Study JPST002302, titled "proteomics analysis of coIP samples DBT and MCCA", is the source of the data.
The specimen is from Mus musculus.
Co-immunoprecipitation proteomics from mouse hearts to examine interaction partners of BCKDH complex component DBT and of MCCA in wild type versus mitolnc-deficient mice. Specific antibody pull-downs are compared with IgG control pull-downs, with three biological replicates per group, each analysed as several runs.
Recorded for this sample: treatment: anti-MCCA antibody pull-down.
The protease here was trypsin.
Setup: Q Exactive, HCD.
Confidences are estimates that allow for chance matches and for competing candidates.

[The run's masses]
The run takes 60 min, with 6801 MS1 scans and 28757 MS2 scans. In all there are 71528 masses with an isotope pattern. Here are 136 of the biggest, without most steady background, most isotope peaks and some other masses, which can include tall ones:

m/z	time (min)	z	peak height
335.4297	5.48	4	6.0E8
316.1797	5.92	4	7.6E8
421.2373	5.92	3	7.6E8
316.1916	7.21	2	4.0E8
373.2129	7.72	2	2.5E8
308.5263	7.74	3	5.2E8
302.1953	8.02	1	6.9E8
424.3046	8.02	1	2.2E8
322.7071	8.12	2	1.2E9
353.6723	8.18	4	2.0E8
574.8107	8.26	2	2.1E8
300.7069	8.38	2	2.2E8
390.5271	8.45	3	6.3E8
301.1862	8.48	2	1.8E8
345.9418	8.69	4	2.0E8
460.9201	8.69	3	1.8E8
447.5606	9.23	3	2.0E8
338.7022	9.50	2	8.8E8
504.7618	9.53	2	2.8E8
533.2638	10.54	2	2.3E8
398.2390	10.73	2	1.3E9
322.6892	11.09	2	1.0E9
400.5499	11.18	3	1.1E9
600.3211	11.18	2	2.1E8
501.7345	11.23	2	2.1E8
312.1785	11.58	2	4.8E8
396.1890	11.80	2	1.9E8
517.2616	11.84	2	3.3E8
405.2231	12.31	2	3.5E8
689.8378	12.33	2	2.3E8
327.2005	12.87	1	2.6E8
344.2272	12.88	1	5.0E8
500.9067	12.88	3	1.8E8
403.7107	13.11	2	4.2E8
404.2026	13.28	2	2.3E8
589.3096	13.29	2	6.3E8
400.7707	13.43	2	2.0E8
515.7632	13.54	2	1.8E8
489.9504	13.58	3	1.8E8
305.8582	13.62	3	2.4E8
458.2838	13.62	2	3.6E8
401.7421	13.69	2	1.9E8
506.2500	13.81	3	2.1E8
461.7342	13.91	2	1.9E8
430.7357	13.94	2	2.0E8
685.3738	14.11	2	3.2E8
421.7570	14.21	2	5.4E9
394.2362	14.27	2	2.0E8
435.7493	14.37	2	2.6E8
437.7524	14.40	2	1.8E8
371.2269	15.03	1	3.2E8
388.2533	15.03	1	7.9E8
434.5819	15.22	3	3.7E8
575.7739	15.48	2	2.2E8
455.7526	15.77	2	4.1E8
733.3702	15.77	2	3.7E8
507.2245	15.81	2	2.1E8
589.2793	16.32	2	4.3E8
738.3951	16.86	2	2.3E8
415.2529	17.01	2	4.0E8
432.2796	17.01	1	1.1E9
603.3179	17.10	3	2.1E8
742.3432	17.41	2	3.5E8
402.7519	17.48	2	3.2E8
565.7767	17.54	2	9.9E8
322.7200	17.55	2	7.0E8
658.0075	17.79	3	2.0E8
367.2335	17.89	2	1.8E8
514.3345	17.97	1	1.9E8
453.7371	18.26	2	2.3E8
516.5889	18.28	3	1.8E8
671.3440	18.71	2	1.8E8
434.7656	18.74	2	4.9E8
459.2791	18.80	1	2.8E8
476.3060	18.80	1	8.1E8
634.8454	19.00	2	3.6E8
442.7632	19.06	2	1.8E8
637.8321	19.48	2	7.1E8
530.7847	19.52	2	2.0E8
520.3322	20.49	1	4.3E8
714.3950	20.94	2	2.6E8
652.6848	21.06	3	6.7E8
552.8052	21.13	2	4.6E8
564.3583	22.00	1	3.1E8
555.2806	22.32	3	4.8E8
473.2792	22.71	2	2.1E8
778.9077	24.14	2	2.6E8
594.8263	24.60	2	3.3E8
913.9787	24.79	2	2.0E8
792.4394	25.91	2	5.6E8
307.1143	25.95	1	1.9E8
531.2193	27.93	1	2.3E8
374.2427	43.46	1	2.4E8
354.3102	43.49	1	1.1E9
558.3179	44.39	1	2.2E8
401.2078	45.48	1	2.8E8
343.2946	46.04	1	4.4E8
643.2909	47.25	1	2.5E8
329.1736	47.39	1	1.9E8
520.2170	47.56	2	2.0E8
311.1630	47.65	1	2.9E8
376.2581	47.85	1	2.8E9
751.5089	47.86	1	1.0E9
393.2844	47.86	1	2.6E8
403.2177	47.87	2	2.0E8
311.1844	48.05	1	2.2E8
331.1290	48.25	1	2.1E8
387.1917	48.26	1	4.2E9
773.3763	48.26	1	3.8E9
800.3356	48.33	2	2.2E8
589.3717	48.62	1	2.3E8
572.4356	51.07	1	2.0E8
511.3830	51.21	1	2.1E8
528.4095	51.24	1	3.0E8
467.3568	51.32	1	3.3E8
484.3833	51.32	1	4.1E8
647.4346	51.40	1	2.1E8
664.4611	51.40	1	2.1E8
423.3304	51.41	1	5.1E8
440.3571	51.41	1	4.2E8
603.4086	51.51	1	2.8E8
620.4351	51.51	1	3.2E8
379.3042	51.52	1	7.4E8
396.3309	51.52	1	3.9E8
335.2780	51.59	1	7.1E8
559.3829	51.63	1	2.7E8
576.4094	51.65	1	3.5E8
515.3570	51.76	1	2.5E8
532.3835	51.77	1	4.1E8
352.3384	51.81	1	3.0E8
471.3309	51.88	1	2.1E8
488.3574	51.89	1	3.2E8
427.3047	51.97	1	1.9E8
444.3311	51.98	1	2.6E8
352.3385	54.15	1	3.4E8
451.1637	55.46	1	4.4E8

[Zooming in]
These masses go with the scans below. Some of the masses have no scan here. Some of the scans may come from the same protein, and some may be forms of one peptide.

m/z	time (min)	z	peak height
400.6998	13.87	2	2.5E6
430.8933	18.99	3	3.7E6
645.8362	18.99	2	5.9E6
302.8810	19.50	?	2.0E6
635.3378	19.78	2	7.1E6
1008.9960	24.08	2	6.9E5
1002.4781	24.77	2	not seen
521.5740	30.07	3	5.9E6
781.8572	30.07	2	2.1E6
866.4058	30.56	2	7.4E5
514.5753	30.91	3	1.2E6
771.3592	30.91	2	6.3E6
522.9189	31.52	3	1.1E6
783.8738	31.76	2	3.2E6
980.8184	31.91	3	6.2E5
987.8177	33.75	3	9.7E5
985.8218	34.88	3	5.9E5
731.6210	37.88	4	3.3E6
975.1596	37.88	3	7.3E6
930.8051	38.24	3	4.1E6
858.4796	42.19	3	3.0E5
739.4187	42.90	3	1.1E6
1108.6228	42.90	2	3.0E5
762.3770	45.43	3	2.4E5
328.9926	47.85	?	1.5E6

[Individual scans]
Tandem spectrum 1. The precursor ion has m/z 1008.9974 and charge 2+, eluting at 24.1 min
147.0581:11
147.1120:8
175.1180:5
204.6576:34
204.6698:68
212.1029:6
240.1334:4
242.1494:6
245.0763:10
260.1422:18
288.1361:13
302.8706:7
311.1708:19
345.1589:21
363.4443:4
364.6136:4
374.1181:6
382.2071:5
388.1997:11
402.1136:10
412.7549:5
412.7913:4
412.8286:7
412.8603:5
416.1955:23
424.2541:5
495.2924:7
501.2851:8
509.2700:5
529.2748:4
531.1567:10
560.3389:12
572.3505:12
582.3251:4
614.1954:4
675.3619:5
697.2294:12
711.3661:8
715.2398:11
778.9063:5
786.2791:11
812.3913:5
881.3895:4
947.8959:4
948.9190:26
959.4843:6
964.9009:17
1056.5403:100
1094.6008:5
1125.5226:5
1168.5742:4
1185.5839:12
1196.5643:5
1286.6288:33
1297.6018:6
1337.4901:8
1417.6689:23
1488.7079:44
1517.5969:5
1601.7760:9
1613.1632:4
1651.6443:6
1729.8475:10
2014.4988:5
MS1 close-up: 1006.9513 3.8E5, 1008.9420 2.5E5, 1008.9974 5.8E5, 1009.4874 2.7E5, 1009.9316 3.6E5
Suggested sequence: C(+71.04)IGAIAMTEPGAGSDLQGVR
How sure: 0.75
Protein: Long-chain specific acyl-CoA dehydrogenase, mitochondrial (Acadl, P51174), if the peptide is right
Identified fragments: a1 = 147.0581; y1 = 175.1180; LQ internal = 242.1494; a2 = 260.1422; b2 = 288.1361; b3 = 345.1589; a4 = 388.1997; b4 = 416.1955; a5 = 501.2851; b5 = 529.2748; y5 = 572.3505; y10 = 959.4843; y11 = 1056.5403; y12 = 1185.5839; y13 = 1286.6288; y14 = 1417.6689; y15 = 1488.7079; y16 = 1601.7760; y18 = 1729.8475

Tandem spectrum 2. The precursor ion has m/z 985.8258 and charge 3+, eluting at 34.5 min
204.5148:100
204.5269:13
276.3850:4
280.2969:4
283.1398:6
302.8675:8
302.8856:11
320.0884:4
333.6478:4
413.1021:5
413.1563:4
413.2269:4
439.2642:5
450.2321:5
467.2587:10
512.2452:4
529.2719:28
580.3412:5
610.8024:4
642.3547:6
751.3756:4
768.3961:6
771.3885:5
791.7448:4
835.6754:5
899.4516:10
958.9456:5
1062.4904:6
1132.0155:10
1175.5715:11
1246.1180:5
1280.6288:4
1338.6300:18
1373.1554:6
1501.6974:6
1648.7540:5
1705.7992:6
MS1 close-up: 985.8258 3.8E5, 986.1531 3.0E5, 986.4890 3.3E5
Suggested sequence: LPANALLGEENKGFYYLM(+31.99)QELPQER
How sure: 0.90
Protein: Long-chain specific acyl-CoA dehydrogenase, mitochondrial (Acadl, P51174)
Identified fragments: PAN internal = 283.1398; a5 = 439.2642; y7^2 = 450.2321; b5 = 467.2587; y4-NH3 = 512.2452; y4 = 529.2719; b6 = 580.3412; y5 = 642.3547; y6 = 771.3885; y7 = 899.4516; y8 = 1062.4904; y18^2 = 1132.0155; y9 = 1175.5715; y21^2 = 1280.6288; y10 = 1338.6300; y23^2 = 1373.1554; y11 = 1501.6974; y12 = 1648.7540; y13 = 1705.7992

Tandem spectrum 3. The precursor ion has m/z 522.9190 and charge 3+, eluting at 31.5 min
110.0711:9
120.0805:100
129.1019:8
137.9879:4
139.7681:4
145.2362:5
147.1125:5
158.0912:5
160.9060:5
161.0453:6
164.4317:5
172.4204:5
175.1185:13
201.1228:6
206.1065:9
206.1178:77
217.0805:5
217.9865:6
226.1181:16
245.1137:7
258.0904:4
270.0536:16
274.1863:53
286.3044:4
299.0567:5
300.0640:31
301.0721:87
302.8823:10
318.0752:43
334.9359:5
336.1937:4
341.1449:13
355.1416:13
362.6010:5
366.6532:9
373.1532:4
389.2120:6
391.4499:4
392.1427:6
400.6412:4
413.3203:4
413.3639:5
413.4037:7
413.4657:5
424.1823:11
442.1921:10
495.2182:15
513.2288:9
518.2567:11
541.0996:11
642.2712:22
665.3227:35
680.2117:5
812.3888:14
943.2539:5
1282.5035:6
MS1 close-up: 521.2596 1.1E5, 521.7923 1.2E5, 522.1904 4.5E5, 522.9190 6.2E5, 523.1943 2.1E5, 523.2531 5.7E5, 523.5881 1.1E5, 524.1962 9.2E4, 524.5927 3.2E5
Suggested sequence: (+26.02)-AQDTAELFFEDVR
How sure: 0.90
Protein: Long-chain specific acyl-CoA dehydrogenase, mitochondrial (Acadl, P51174)
Identified fragments: Imm-F = 120.0805; y1-NH3 = 158.0912; y1 = 175.1185; DT internal = 217.0805; b2 = 226.1181; y2 = 274.1863; b3 = 341.1449; y3 = 389.2120; FED internal = 392.1427; b4-H2O = 424.1823; b4 = 442.1921; b5-H2O = 495.2182; b5 = 513.2288; y4 = 518.2567; b6 = 642.2712; y5 = 665.3227; y6 = 812.3888

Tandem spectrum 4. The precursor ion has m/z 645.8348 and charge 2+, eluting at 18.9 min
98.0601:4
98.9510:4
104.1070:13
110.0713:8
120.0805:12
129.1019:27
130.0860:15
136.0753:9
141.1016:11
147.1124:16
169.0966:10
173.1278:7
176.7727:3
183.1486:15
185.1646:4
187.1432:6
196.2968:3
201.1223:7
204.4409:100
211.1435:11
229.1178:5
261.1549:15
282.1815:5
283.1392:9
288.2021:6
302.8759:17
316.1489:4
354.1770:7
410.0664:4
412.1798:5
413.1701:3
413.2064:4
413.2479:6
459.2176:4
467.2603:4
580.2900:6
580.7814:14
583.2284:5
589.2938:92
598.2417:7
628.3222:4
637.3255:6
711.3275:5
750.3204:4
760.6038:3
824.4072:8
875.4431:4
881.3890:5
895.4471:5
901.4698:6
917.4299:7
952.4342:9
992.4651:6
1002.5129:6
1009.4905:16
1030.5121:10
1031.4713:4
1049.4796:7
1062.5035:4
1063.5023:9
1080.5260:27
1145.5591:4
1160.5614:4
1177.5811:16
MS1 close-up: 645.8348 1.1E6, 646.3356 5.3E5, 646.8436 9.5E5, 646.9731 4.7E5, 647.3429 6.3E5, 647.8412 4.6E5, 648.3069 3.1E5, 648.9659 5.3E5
Suggested sequence: LPANALLGEENK with a sodium ion in place of a proton (+21.982 Da) (unlocalised)
How sure: 0.90
Protein: Long-chain specific acyl-CoA dehydrogenase, mitochondrial (Acadl, P51174)
Identified fragments: y1-H2O = 129.1019; y1-NH3 = 130.0860; PA-CO internal = 141.1016; y1 = 147.1124; PA internal = 169.0966; a2 = 183.1486; b2 = 211.1435; y2 = 261.1549; b3 = 282.1815; PAN internal = 283.1392; PANA internal = 354.1770; y3 = 412.1798; b5 = 467.2603; y11-H2O^2 = 580.2900; y11-NH3^2 = 580.7814; y11^2 = 589.2938; y5 = 598.2417; precursor-NH3^2 = 637.3255; y6 = 711.3275; y7 = 824.4072; y8 = 895.4471; y9-NH3 = 992.4651; y9 = 1009.4905; b10 = 1030.5121; y10-NH3 = 1063.5023; y10 = 1080.5260; y11-NH3 = 1160.5614; y11 = 1177.5811

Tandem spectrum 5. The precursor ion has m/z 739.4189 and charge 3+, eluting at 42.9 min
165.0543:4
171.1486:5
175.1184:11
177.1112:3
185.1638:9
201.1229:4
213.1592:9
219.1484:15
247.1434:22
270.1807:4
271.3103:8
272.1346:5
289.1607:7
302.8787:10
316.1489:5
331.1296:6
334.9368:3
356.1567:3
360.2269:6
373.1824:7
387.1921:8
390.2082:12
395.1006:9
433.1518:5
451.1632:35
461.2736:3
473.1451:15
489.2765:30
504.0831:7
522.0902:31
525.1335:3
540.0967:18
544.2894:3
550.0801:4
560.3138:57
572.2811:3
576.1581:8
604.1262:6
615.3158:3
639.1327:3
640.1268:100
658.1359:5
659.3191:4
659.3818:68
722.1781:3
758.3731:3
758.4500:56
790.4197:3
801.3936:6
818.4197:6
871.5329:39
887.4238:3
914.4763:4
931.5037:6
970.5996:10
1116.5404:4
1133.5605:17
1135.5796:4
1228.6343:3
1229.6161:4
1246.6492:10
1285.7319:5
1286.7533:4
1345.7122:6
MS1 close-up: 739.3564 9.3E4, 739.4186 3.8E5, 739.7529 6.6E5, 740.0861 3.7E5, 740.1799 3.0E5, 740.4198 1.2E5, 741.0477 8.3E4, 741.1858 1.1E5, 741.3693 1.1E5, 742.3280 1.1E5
Suggested sequence: VFITNGWLSDLVIVVAVTNR
How sure: 0.99
Protein: Long-chain specific acyl-CoA dehydrogenase, mitochondrial (Acadl, P51174)
Identified fragments: y1 = 175.1184; LV-CO internal = 185.1638; LS internal = 201.1229; LV internal = 213.1592; a2 = 219.1484; b2 = 247.1434; VVA internal = 270.1807; y2-NH3 = 272.1346; y2 = 289.1607; LSD internal = 316.1489; b3 = 360.2269; y3-NH3 = 373.1824; y3 = 390.2082; b4 = 461.2736; y4 = 489.2765; y5 = 560.3138; b6-NH3 = 615.3158; y6 = 659.3818; y7 = 758.4500; a7 = 790.4197; b7-NH3 = 801.3936; b7 = 818.4197; y8 = 871.5329; b8-NH3 = 914.4763; b8 = 931.5037; y9 = 970.5996; b10-NH3 = 1116.5404; b10 = 1133.5605; b11-H2O = 1228.6343; b11-NH3 = 1229.6161; b11 = 1246.6492; y12 = 1285.7319; b12 = 1345.7122

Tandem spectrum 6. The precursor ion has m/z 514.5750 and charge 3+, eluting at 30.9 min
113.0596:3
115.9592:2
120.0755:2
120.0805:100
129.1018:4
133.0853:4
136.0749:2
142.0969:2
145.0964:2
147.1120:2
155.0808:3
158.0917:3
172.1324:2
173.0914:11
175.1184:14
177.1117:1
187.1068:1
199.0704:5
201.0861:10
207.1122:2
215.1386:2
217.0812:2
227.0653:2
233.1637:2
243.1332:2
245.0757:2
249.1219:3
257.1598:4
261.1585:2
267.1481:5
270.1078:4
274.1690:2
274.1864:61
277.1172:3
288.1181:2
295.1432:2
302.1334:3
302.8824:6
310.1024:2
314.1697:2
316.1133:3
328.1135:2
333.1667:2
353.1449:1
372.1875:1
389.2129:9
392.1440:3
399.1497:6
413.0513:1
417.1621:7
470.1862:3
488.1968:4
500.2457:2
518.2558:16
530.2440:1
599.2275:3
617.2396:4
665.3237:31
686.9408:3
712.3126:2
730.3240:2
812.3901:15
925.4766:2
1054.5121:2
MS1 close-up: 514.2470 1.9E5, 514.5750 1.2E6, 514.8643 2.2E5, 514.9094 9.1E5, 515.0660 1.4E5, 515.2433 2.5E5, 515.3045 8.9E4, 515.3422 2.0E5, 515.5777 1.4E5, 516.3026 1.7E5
Compared with scan 3, this peptide measures about 25.03 Da lighter. Shared peaks include scan 3's y1, y2, y3, y4, y5 and y6. Shifted by that mass: scan 3's b2 to 201.0861, b3 to 316.1133, b4 to 417.1621, b5 to 488.1968, b6 to 617.2396.
Suggested sequence: AQ(+0.98)DTAELFFEDVR
How sure: 0.98
Protein: Long-chain specific acyl-CoA dehydrogenase, mitochondrial (Acadl, P51174)
Identified fragments: Imm-F = 120.0805; y1-NH3 = 158.0917; a2 = 173.0914; y1 = 175.1184; DT-H2O internal = 199.0704; b2 = 201.0861; EL-CO internal = 215.1386; DT internal = 217.0812; LF-CO internal = 233.1637; EL internal = 243.1332; Q(+0.98)D internal = 245.0757; FE-CO internal = 249.1219; y2-NH3 = 257.1598; LF internal = 261.1585; FF-CO internal = 267.1481; y2 = 274.1864; FE internal = 277.1172; a3 = 288.1181; FF internal = 295.1432; TAE internal = 302.1334; AEL internal = 314.1697; b3 = 316.1133; y5^2 = 333.1667; y3-NH3 = 372.1875; y3 = 389.2129; FED internal = 392.1440; b4-H2O = 399.1497; b4 = 417.1621; b5-H2O = 470.1862; b5 = 488.1968; y4-H2O = 500.2457; y4 = 518.2558; b6-H2O = 599.2275; b6 = 617.2396; y5 = 665.3237; b7-H2O = 712.3126; b7 = 730.3240; y6 = 812.3901; y7 = 925.4766; y8 = 1054.5121

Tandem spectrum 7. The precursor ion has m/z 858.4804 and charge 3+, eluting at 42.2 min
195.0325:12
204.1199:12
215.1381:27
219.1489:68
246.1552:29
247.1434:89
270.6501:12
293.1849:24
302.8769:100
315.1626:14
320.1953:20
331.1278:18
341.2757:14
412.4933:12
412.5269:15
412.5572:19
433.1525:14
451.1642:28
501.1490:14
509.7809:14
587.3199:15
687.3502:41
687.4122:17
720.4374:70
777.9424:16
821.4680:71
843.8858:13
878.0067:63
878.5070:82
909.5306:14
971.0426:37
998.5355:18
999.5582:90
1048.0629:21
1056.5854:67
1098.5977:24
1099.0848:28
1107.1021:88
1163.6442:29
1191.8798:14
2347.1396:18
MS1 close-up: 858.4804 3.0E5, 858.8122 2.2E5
Suggested sequence: VFITNGWLSDLVIVVAVTNREAR as its M+1 isotope
How sure: 0.90
Protein: Long-chain specific acyl-CoA dehydrogenase, mitochondrial (Acadl, P51174)
Identified fragments: IT internal = 215.1381; a2 = 219.1489; y2 = 246.1552; b2 = 247.1434; VTN internal = 315.1626; y13^2 = 720.4374; y14^2 = 777.9424; y15^2 = 821.4680; y16^2 = 878.0067; y16^2+i = 878.5070; y17^2 = 971.0426; y9-NH3 = 998.5355; y18^2 = 999.5582; y19-NH3^2 = 1048.0629; y19^2 = 1056.5854; y20-NH3^2 = 1098.5977; y20^2 = 1107.1021; y21^2 = 1163.6442

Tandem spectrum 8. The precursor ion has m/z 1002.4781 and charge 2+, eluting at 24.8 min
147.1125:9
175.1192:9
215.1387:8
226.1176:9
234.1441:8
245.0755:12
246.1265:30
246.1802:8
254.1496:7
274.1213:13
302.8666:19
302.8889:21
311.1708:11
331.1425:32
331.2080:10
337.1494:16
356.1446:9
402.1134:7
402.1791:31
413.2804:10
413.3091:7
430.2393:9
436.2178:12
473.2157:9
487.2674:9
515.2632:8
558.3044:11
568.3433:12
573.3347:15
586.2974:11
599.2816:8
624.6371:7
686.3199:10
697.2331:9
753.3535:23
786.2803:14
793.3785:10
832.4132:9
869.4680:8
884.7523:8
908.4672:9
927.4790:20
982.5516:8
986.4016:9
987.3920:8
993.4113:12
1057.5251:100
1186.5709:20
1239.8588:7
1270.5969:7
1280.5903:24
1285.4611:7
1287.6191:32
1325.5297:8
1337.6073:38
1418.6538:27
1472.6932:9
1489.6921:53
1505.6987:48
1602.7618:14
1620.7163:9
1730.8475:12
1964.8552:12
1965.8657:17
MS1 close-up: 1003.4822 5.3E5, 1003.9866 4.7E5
Suggested sequence: C(+57.02)IGAIAMTEPGAGSDLQ(+0.98)GVR
How sure: 0.98
Protein: Long-chain specific acyl-CoA dehydrogenase, mitochondrial (Acadl, P51174)
Identified fragments: y1 = 175.1192; PGA internal = 226.1176; a2 = 246.1265; b2 = 274.1213; b3 = 331.1425; y3 = 331.2080; b4 = 402.1791; a5 = 487.2674; b5 = 515.2632; a6 = 558.3044; y5 = 573.3347; b6 = 586.2974; y16-NH3^2 = 793.3785; y8 = 832.4132; y11 = 1057.5251; y12 = 1186.5709; y13-NH3 = 1270.5969; y13 = 1287.6191; y14 = 1418.6538; y15 = 1489.6921; y16 = 1602.7618; y18 = 1730.8475

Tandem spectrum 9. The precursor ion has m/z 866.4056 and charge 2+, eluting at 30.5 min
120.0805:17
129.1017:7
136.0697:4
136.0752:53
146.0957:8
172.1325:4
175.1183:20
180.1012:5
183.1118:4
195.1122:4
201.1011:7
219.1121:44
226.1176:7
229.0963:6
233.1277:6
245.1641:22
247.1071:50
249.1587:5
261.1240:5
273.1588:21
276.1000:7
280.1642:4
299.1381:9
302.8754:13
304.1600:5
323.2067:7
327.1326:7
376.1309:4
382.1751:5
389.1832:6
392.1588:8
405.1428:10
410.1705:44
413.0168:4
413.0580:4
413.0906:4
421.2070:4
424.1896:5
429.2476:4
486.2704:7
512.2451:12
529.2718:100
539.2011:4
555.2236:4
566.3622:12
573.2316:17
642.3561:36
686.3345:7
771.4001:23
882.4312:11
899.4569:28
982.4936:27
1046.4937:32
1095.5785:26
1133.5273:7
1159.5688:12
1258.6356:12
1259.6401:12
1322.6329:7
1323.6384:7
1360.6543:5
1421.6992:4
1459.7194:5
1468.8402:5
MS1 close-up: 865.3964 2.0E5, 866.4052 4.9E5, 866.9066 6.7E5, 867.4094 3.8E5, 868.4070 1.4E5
Relative to scan 2, the neutral mass is about 1223.66 Da lighter. Recurring here: that scan's y4, y5, y6 and y7.
Suggested sequence: (+42.01)-GFYYLM(+15.99)QELPQER
How sure: 0.80
Protein: Long-chain specific acyl-CoA dehydrogenase, mitochondrial (Acadl, P51174), if the peptide is right
Identified fragments: Imm-F = 120.0805; Imm-Y = 136.0752; y1 = 175.1183; a2 = 219.1121; PQ internal = 226.1176; b2-H2O = 229.0963; b2 = 247.1071; LM(+15.99) internal = 261.1240; M(+15.99)Q internal = 276.1000; YY-CO internal = 299.1381; y2 = 304.1600; YY internal = 327.1326; a3 = 382.1751; LM(+15.99)Q internal = 389.1832; b3-H2O = 392.1588; M(+15.99)QE internal = 405.1428; b3 = 410.1705; YLM(+15.99) internal = 424.1896; y4-NH3 = 512.2451; y4 = 529.2718; b4-H2O = 555.2236; b4 = 573.2316; y5 = 642.3561; y6 = 771.4001; y7-NH3 = 882.4312; y7 = 899.4569; y8-CH4SO = 982.4936; y8 = 1046.4937; y9-CH4SO = 1095.5785; y9 = 1159.5688; y10-CH4SO = 1258.6356; y10-CH4SO+i = 1259.6401; y10 = 1322.6329; y10+i = 1323.6384; y11-CH4SO = 1421.6992

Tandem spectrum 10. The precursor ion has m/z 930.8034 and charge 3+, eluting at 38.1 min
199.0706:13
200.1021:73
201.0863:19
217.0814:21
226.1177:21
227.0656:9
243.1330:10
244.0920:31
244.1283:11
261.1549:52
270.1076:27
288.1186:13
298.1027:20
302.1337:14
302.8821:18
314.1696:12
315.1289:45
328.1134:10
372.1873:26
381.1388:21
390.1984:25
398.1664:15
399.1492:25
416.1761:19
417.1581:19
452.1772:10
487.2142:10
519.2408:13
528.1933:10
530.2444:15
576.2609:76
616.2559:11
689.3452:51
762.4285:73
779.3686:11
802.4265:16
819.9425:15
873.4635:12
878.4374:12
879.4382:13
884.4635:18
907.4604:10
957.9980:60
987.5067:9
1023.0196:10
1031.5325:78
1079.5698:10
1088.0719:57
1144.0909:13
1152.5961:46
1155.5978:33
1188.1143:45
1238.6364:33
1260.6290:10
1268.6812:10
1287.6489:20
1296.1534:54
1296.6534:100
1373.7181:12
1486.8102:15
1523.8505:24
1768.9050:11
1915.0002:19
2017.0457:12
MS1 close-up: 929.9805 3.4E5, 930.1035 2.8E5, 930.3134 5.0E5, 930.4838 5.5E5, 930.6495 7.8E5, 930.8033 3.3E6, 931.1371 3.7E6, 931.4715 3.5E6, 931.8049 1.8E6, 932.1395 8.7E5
Suggested sequence: AQDTAELFFEDVRLPANALLGEENK
How sure: 0.99
Protein: Long-chain specific acyl-CoA dehydrogenase, mitochondrial (Acadl, P51174)
Identified fragments: DT-H2O internal = 199.0706; b2 = 200.1021; AE internal = 201.0863; DT internal = 217.0814; EL internal = 243.1330; QD internal = 244.0920; y2-NH3 = 244.1283; y2 = 261.1549; DTA-H2O internal = 270.1076; DTA internal = 288.1186; b3-NH3 = 298.1027; TAE internal = 302.1337; AEL internal = 314.1696; b3 = 315.1289; y3-H2O = 372.1873; y3 = 390.1984; b4-H2O = 398.1664; b4-NH3 = 399.1492; b4 = 416.1761; DTAE internal = 417.1581; b5 = 487.2142; y4 = 519.2408; y5 = 576.2609; b6 = 616.2559; y6 = 689.3452; y14^2 = 762.4285; y7 = 802.4265; y15^2 = 819.9425; y8 = 873.4635; y16^2 = 884.4635; y17^2 = 957.9980; y9 = 987.5067; y18-NH3^2 = 1023.0196; y18^2 = 1031.5325; y19-NH3^2 = 1079.5698; y19^2 = 1088.0719; y20-NH3^2 = 1144.0909; y20^2 = 1152.5961; y11 = 1155.5978; y21^2 = 1188.1143; y22^2 = 1238.6364; y12 = 1268.6812; y23^2 = 1296.1534; y23^2+i = 1296.6534; y14 = 1523.8505; y17 = 1915.0002

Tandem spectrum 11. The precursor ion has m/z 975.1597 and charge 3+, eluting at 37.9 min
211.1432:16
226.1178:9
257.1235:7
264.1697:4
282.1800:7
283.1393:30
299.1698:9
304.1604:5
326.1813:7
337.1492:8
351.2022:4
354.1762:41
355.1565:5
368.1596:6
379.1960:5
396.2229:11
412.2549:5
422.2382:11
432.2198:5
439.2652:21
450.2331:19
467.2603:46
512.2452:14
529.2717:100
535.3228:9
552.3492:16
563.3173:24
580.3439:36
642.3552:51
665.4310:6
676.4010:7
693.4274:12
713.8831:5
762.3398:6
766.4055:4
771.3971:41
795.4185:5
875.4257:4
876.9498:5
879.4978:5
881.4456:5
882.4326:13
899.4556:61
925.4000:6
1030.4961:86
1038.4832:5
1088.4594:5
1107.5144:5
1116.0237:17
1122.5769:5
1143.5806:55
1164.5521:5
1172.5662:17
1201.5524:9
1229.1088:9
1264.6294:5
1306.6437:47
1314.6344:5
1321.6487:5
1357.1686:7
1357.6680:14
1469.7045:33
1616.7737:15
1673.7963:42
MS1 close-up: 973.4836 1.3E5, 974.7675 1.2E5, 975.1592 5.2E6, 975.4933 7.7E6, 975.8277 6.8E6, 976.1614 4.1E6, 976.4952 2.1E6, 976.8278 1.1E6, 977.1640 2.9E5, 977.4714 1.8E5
Against scan 2, the neutral mass is about 32.00 Da lighter. Shared peaks include scan 2's b5, b6, y4, y5, y6, y7 and y7^2. Shifted by that mass: that scan's y8 to 1030.4961, y9 to 1143.5806, y10 to 1306.6437, y11 to 1469.7045, y12 to 1616.7737.
Suggested sequence: LPANALLGEENKGFYYLMQELPQER
How sure: 0.99
Protein: Long-chain specific acyl-CoA dehydrogenase, mitochondrial (Acadl, P51174)
Identified fragments: b2 = 211.1432; PQ internal = 226.1178; ANA internal = 257.1235; b3-H2O = 264.1697; b3 = 282.1800; PAN internal = 283.1393; NAL internal = 299.1698; y2 = 304.1604; PANA internal = 354.1762; GFY internal = 368.1596; b4-NH3 = 379.1960; b4 = 396.2229; NALL internal = 412.2549; y3 = 432.2198; a5 = 439.2652; y7^2 = 450.2331; b5 = 467.2603; y4-NH3 = 512.2452; y4 = 529.2717; a6 = 552.3492; b6-NH3 = 563.3173; b6 = 580.3439; y5 = 642.3552; a7 = 665.4310; b7-NH3 = 676.4010; b7 = 693.4274; y6 = 771.3971; b9 = 879.4978; y7-H2O = 881.4456; y7-NH3 = 882.4326; y7 = 899.4556; y8 = 1030.4961; y18-NH3^2 = 1107.5144; y18^2 = 1116.0237; b11 = 1122.5769; y9 = 1143.5806; y19^2 = 1172.5662; y20^2 = 1229.1088; y21^2 = 1264.6294; y10 = 1306.6437; y22^2 = 1321.6487; y23^2 = 1357.1686; y23^2+i = 1357.6680; y11 = 1469.7045; y12 = 1616.7737; y13 = 1673.7963

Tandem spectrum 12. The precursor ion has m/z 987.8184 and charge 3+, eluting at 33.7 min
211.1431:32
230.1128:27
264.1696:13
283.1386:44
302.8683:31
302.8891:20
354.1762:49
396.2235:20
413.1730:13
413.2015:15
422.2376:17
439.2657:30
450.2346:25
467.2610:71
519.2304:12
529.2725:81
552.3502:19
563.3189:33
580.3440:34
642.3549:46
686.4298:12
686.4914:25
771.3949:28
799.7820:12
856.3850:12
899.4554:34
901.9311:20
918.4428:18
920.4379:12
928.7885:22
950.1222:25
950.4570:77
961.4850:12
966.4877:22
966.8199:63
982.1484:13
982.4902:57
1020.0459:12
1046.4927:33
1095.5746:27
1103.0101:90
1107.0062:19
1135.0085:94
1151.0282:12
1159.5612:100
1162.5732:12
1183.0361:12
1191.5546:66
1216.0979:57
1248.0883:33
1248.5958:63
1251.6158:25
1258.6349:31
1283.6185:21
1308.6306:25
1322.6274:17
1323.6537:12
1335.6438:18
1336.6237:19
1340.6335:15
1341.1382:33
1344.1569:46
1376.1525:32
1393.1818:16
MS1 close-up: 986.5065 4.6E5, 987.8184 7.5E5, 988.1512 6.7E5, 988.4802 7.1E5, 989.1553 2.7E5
Suggested sequence: unknown

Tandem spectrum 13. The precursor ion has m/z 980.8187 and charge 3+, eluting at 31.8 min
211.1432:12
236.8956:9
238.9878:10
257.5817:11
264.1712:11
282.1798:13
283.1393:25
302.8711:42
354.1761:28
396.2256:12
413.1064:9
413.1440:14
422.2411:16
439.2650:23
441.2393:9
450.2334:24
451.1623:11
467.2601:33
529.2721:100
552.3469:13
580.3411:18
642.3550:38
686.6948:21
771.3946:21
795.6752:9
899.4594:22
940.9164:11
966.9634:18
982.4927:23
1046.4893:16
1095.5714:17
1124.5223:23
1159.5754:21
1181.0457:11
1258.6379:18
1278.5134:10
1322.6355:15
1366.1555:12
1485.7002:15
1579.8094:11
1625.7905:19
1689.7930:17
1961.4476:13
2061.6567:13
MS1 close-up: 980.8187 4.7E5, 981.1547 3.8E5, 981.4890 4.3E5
Against scan 11, this peptide measures about 16.98 Da heavier. The peaks in common include that scan's b4, b5, b6, y4, y5, y6, y7 and y7^2. Shifted by that mass, divided by the ion's charge: scan 11's y18^2 to 1124.5223, y19^2 to 1181.0457.
Suggested sequence: LPANALLGEEN(+0.98)KGFYYLM(+15.99)QELPQER
How sure: 0.95
Protein: Long-chain specific acyl-CoA dehydrogenase, mitochondrial (Acadl, P51174)
Identified fragments: b2 = 211.1432; b3-H2O = 264.1712; b3 = 282.1798; PAN internal = 283.1393; PANA internal = 354.1761; b4 = 396.2256; a5 = 439.2650; y7^2 = 450.2334; b5 = 467.2601; y4 = 529.2721; a6 = 552.3469; b6 = 580.3411; y5 = 642.3550; y6 = 771.3946; y7 = 899.4594; y15^2 = 966.9634; y8-CH4SO = 982.4927; y8 = 1046.4893; y9-CH4SO = 1095.5714; y18^2 = 1124.5223; y9 = 1159.5754; y19^2 = 1181.0457; y10-CH4SO = 1258.6379; y10 = 1322.6355; y11 = 1485.7002; y13-CH4SO = 1625.7905; y13 = 1689.7930

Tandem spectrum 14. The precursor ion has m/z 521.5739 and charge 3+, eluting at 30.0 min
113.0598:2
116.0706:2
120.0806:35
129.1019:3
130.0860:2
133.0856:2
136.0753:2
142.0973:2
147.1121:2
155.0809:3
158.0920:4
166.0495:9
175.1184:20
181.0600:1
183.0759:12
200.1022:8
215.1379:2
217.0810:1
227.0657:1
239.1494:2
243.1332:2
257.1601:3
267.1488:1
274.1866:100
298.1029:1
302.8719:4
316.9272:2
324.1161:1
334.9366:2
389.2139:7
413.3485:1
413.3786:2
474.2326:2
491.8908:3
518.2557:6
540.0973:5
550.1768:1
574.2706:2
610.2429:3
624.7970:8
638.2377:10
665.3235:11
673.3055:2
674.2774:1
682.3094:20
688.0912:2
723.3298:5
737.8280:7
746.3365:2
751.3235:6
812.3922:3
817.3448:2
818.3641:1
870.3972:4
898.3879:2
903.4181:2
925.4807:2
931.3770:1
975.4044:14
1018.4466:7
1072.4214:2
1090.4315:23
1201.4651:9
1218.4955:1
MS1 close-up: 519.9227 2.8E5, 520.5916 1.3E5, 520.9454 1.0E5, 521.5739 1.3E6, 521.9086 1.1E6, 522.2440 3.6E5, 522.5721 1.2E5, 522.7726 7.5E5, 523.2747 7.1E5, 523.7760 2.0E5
Against scan 3, the neutral mass is about 4.04 Da lighter. The peaks in common include that scan's y1, y2, y3, y4, y5 and y6. Shifted by that mass: scan 3's b6 to 638.2377.
Suggested sequence: AQDTAELFFEDVR, carrying a sodium ion in place of a proton (+21.982 Da) at an undetermined site
How sure: 0.90
Protein: Long-chain specific acyl-CoA dehydrogenase, mitochondrial (Acadl, P51174)
Identified fragments: Imm-F = 120.0806; y1-NH3 = 158.0920; y1 = 175.1184; b2-NH3 = 183.0759; b2 = 200.1022; DT internal = 217.0810; y2-NH3 = 257.1601; y2 = 274.1866; b3-NH3 = 298.1029; TAE(+21.98) internal = 324.1161; y3 = 389.2139; y4 = 518.2557; y9^2 = 574.2706; a6 = 610.2429; y10^2 = 624.7970; b6 = 638.2377; y5 = 665.3235; y11-H2O^2 = 673.3055; y11^2 = 682.3094; a7 = 723.3298; y12-NH3^2 = 737.8280; y12^2 = 746.3365; b7 = 751.3235; y6 = 812.3922; a8 = 870.3972; b8 = 898.3879; y7 = 925.4807

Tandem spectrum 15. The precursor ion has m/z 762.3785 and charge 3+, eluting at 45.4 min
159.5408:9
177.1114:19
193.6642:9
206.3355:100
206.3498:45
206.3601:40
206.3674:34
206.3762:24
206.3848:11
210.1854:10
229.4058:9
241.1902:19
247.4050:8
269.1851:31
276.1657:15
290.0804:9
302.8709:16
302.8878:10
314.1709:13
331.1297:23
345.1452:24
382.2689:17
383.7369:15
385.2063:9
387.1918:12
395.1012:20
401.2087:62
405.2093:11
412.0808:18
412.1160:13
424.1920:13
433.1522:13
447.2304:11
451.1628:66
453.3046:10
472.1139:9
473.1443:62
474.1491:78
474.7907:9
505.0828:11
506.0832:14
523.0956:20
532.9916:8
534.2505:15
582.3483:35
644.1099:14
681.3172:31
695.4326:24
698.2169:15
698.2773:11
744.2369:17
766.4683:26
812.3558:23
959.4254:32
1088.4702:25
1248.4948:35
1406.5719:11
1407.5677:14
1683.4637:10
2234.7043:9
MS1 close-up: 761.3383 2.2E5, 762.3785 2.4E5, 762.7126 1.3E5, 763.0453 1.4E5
Suggested sequence: (+42.01)-LLIAELAISAC(+57.02)EFMFEETR
How sure: 0.80
Protein: Long-chain specific acyl-CoA dehydrogenase, mitochondrial (Acadl, P51174), if the peptide is right
Identified fragments: a2 = 241.1902; b2 = 269.1851; y2 = 276.1657; IAE internal = 314.1709; b3 = 382.2689; AELA internal = 385.2063; y3 = 405.2093; b4 = 453.3046; y4 = 534.2505; b5 = 582.3483; y5 = 681.3172; b6 = 695.4326; b7 = 766.4683; y6 = 812.3558; y7 = 959.4254; y8 = 1088.4702; y9 = 1248.4948; y11 = 1406.5719; y11+i = 1407.5677

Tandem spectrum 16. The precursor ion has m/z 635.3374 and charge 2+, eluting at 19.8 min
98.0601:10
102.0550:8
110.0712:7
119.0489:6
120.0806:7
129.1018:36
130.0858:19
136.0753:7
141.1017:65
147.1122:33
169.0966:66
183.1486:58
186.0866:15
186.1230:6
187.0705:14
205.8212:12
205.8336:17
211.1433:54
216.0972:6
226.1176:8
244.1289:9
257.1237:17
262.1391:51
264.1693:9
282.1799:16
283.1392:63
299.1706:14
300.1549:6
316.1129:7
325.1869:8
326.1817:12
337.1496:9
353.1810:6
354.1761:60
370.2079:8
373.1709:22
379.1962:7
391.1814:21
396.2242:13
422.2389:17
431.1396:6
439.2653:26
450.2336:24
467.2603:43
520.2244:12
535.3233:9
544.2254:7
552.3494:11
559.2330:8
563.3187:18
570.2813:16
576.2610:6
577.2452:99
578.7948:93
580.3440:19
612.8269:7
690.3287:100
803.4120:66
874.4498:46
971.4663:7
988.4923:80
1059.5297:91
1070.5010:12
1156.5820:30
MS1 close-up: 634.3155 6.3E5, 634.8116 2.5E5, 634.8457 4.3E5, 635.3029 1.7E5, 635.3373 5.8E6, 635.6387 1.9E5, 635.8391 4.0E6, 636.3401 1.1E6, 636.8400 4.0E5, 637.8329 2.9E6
Relative to scan 4, the neutral mass is about 20.99 Da lighter. The peaks in common include scan 4's b2, b3, b5 and y1. Shifted by that mass: scan 4's y3 to 391.1814, y5 to 577.2452, y6 to 690.3287, y7 to 803.4120, y8 to 874.4498.
Suggested sequence: LPANALLGEEN(+0.98)K
How sure: 0.99
Protein: Long-chain specific acyl-CoA dehydrogenase, mitochondrial (Acadl, P51174)
Identified fragments: Imm-E = 102.0550; y1-H2O = 129.1018; y1-NH3 = 130.0858; PA-CO internal = 141.1017; y1 = 147.1122; PA internal = 169.0966; a2 = 183.1486; AN internal = 186.0866; GE internal = 187.0705; b2 = 211.1433; y2-H2O = 244.1289; ANA internal = 257.1237; y2 = 262.1391; b3-H2O = 264.1693; b3 = 282.1799; PAN internal = 283.1392; NAL internal = 299.1706; LGE internal = 300.1549; GEE internal = 316.1129; PANA internal = 354.1761; ANAL internal = 370.2079; y3-H2O = 373.1709; b4-NH3 = 379.1962; y3 = 391.1814; b4 = 396.2242; GEEN(+0.98) internal = 431.1396; a5 = 439.2653; b5-NH3 = 450.2336; b5 = 467.2603; y4 = 520.2244; a6 = 552.3494; y5-H2O = 559.2330; b6-NH3 = 563.3187; y11-NH3^2 = 570.2813; y5 = 577.2452; y11^2 = 578.7948; b6 = 580.3440; y6 = 690.3287; y7 = 803.4120; y8 = 874.4498; y9-NH3 = 971.4663; y9 = 988.4923; y10 = 1059.5297; y11 = 1156.5820

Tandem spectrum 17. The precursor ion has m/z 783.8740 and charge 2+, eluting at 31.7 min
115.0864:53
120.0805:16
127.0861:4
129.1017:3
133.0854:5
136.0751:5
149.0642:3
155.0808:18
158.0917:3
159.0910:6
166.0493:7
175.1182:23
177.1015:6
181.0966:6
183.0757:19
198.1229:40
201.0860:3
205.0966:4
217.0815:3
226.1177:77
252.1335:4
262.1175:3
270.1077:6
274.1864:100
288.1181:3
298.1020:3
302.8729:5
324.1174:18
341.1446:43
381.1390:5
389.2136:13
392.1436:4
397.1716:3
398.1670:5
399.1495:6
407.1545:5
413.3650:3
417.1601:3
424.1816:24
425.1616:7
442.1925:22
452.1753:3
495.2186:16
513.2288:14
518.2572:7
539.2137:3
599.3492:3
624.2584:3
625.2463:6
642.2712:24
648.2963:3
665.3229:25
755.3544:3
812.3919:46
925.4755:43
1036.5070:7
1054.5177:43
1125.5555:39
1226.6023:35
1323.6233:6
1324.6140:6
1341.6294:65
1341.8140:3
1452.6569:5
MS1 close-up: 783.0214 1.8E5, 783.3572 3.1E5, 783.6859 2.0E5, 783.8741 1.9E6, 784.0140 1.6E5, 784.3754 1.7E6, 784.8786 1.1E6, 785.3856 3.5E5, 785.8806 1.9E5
Same neutral mass as scan 3, in a different charge state and at about the same time. Recurring here: that scan's b5, b6, y1, y2, y3, y4, y5 and y6.
Suggested sequence: (+26.02)-AQDTAELFFEDVR
How sure: 0.75
Protein: Long-chain specific acyl-CoA dehydrogenase, mitochondrial (Acadl, P51174), if the peptide is right
Identified fragments: Imm-F = 120.0805; y1-NH3 = 158.0917; y1 = 175.1182; AE-H2O internal = 183.0757; a2 = 198.1229; AE internal = 201.0860; DT internal = 217.0815; b2 = 226.1177; DTA-H2O internal = 270.1077; y2 = 274.1864; DTA internal = 288.1181; b3-NH3 = 324.1174; b3 = 341.1446; y3 = 389.2136; FED internal = 392.1436; DTAE internal = 417.1601; b4-H2O = 424.1816; b4-NH3 = 425.1616; b4 = 442.1925; b5-H2O = 495.2186; b5 = 513.2288; y4 = 518.2572; FFED internal = 539.2137; b6-H2O = 624.2584; b6-NH3 = 625.2463; b6 = 642.2712; y5-NH3 = 648.2963; y5 = 665.3229; b7 = 755.3544; y6 = 812.3919; y7 = 925.4755; y8-H2O = 1036.5070; y8 = 1054.5177; y9 = 1125.5555; y10 = 1226.6023; y11-H2O = 1323.6233; y11-NH3 = 1324.6140; y11 = 1341.6294; y12-NH3 = 1452.6569

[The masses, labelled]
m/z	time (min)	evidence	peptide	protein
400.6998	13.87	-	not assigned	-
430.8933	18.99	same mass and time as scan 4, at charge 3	LPANALLGEENK with a sodium ion in place of a proton (+21.982 Da) (unlocalised)	Acadl
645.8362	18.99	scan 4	LPANALLGEENK, carrying a sodium ion in place of a proton (+21.982 Da) at an undetermined site	Acadl
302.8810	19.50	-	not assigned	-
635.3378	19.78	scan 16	LPANALLGEEN(+0.98)K	Acadl
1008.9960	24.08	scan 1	C(+71.04)IGAIAMTEPGAGSDLQGVR (uncertain)	Acadl, if the peptide is right
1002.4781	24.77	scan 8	C(+57.02)IGAIAMTEPGAGSDLQ(+0.98)GVR	Acadl
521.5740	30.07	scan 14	AQDTAELFFEDVR plus a sodium ion in place of a proton (+21.982 Da), site not determined	Acadl
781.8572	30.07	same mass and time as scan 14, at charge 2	AQDTAELFFEDVR with a sodium ion in place of a proton (+21.982 Da); the site is not settled	Acadl
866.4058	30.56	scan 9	(+42.01)-GFYYLM(+15.99)QELPQER (uncertain)	Acadl, if the peptide is right
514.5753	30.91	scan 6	AQ(+0.98)DTAELFFEDVR	Acadl
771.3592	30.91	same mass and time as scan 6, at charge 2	AQ(+0.98)DTAELFFEDVR	Acadl
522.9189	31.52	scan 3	(+26.02)-AQDTAELFFEDVR	Acadl
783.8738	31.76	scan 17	(+26.02)-AQDTAELFFEDVR (uncertain)	Acadl, if the peptide is right
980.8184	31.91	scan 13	LPANALLGEEN(+0.98)KGFYYLM(+15.99)QELPQER	Acadl
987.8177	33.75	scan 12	not assigned	-
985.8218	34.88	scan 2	LPANALLGEENKGFYYLM(+31.99)QELPQER	Acadl
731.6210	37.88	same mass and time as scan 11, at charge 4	LPANALLGEENKGFYYLMQELPQER	Acadl
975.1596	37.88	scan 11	LPANALLGEENKGFYYLMQELPQER	Acadl
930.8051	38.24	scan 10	AQDTAELFFEDVRLPANALLGEENK	Acadl
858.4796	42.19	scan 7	VFITNGWLSDLVIVVAVTNREAR as its M+1 isotope	Acadl
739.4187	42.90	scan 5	VFITNGWLSDLVIVVAVTNR	Acadl
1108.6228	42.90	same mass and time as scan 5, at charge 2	VFITNGWLSDLVIVVAVTNR	Acadl
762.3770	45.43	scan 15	(+42.01)-LLIAELAISAC(+57.02)EFMFEETR (uncertain)	Acadl, if the peptide is right
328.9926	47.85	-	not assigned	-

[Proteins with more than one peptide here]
- Scans 2, 3, 4, 5, 6, 7, 8, 10, 11, 13, 14 and 16: 7 peptides of Long-chain specific acyl-CoA dehydrogenase, mitochondrial (Acadl, P51174). These scans cover residues 166-185, 202-224 and 255-292 of its 430 residues. Scans 1, 9, 15 and 17 may belong here too.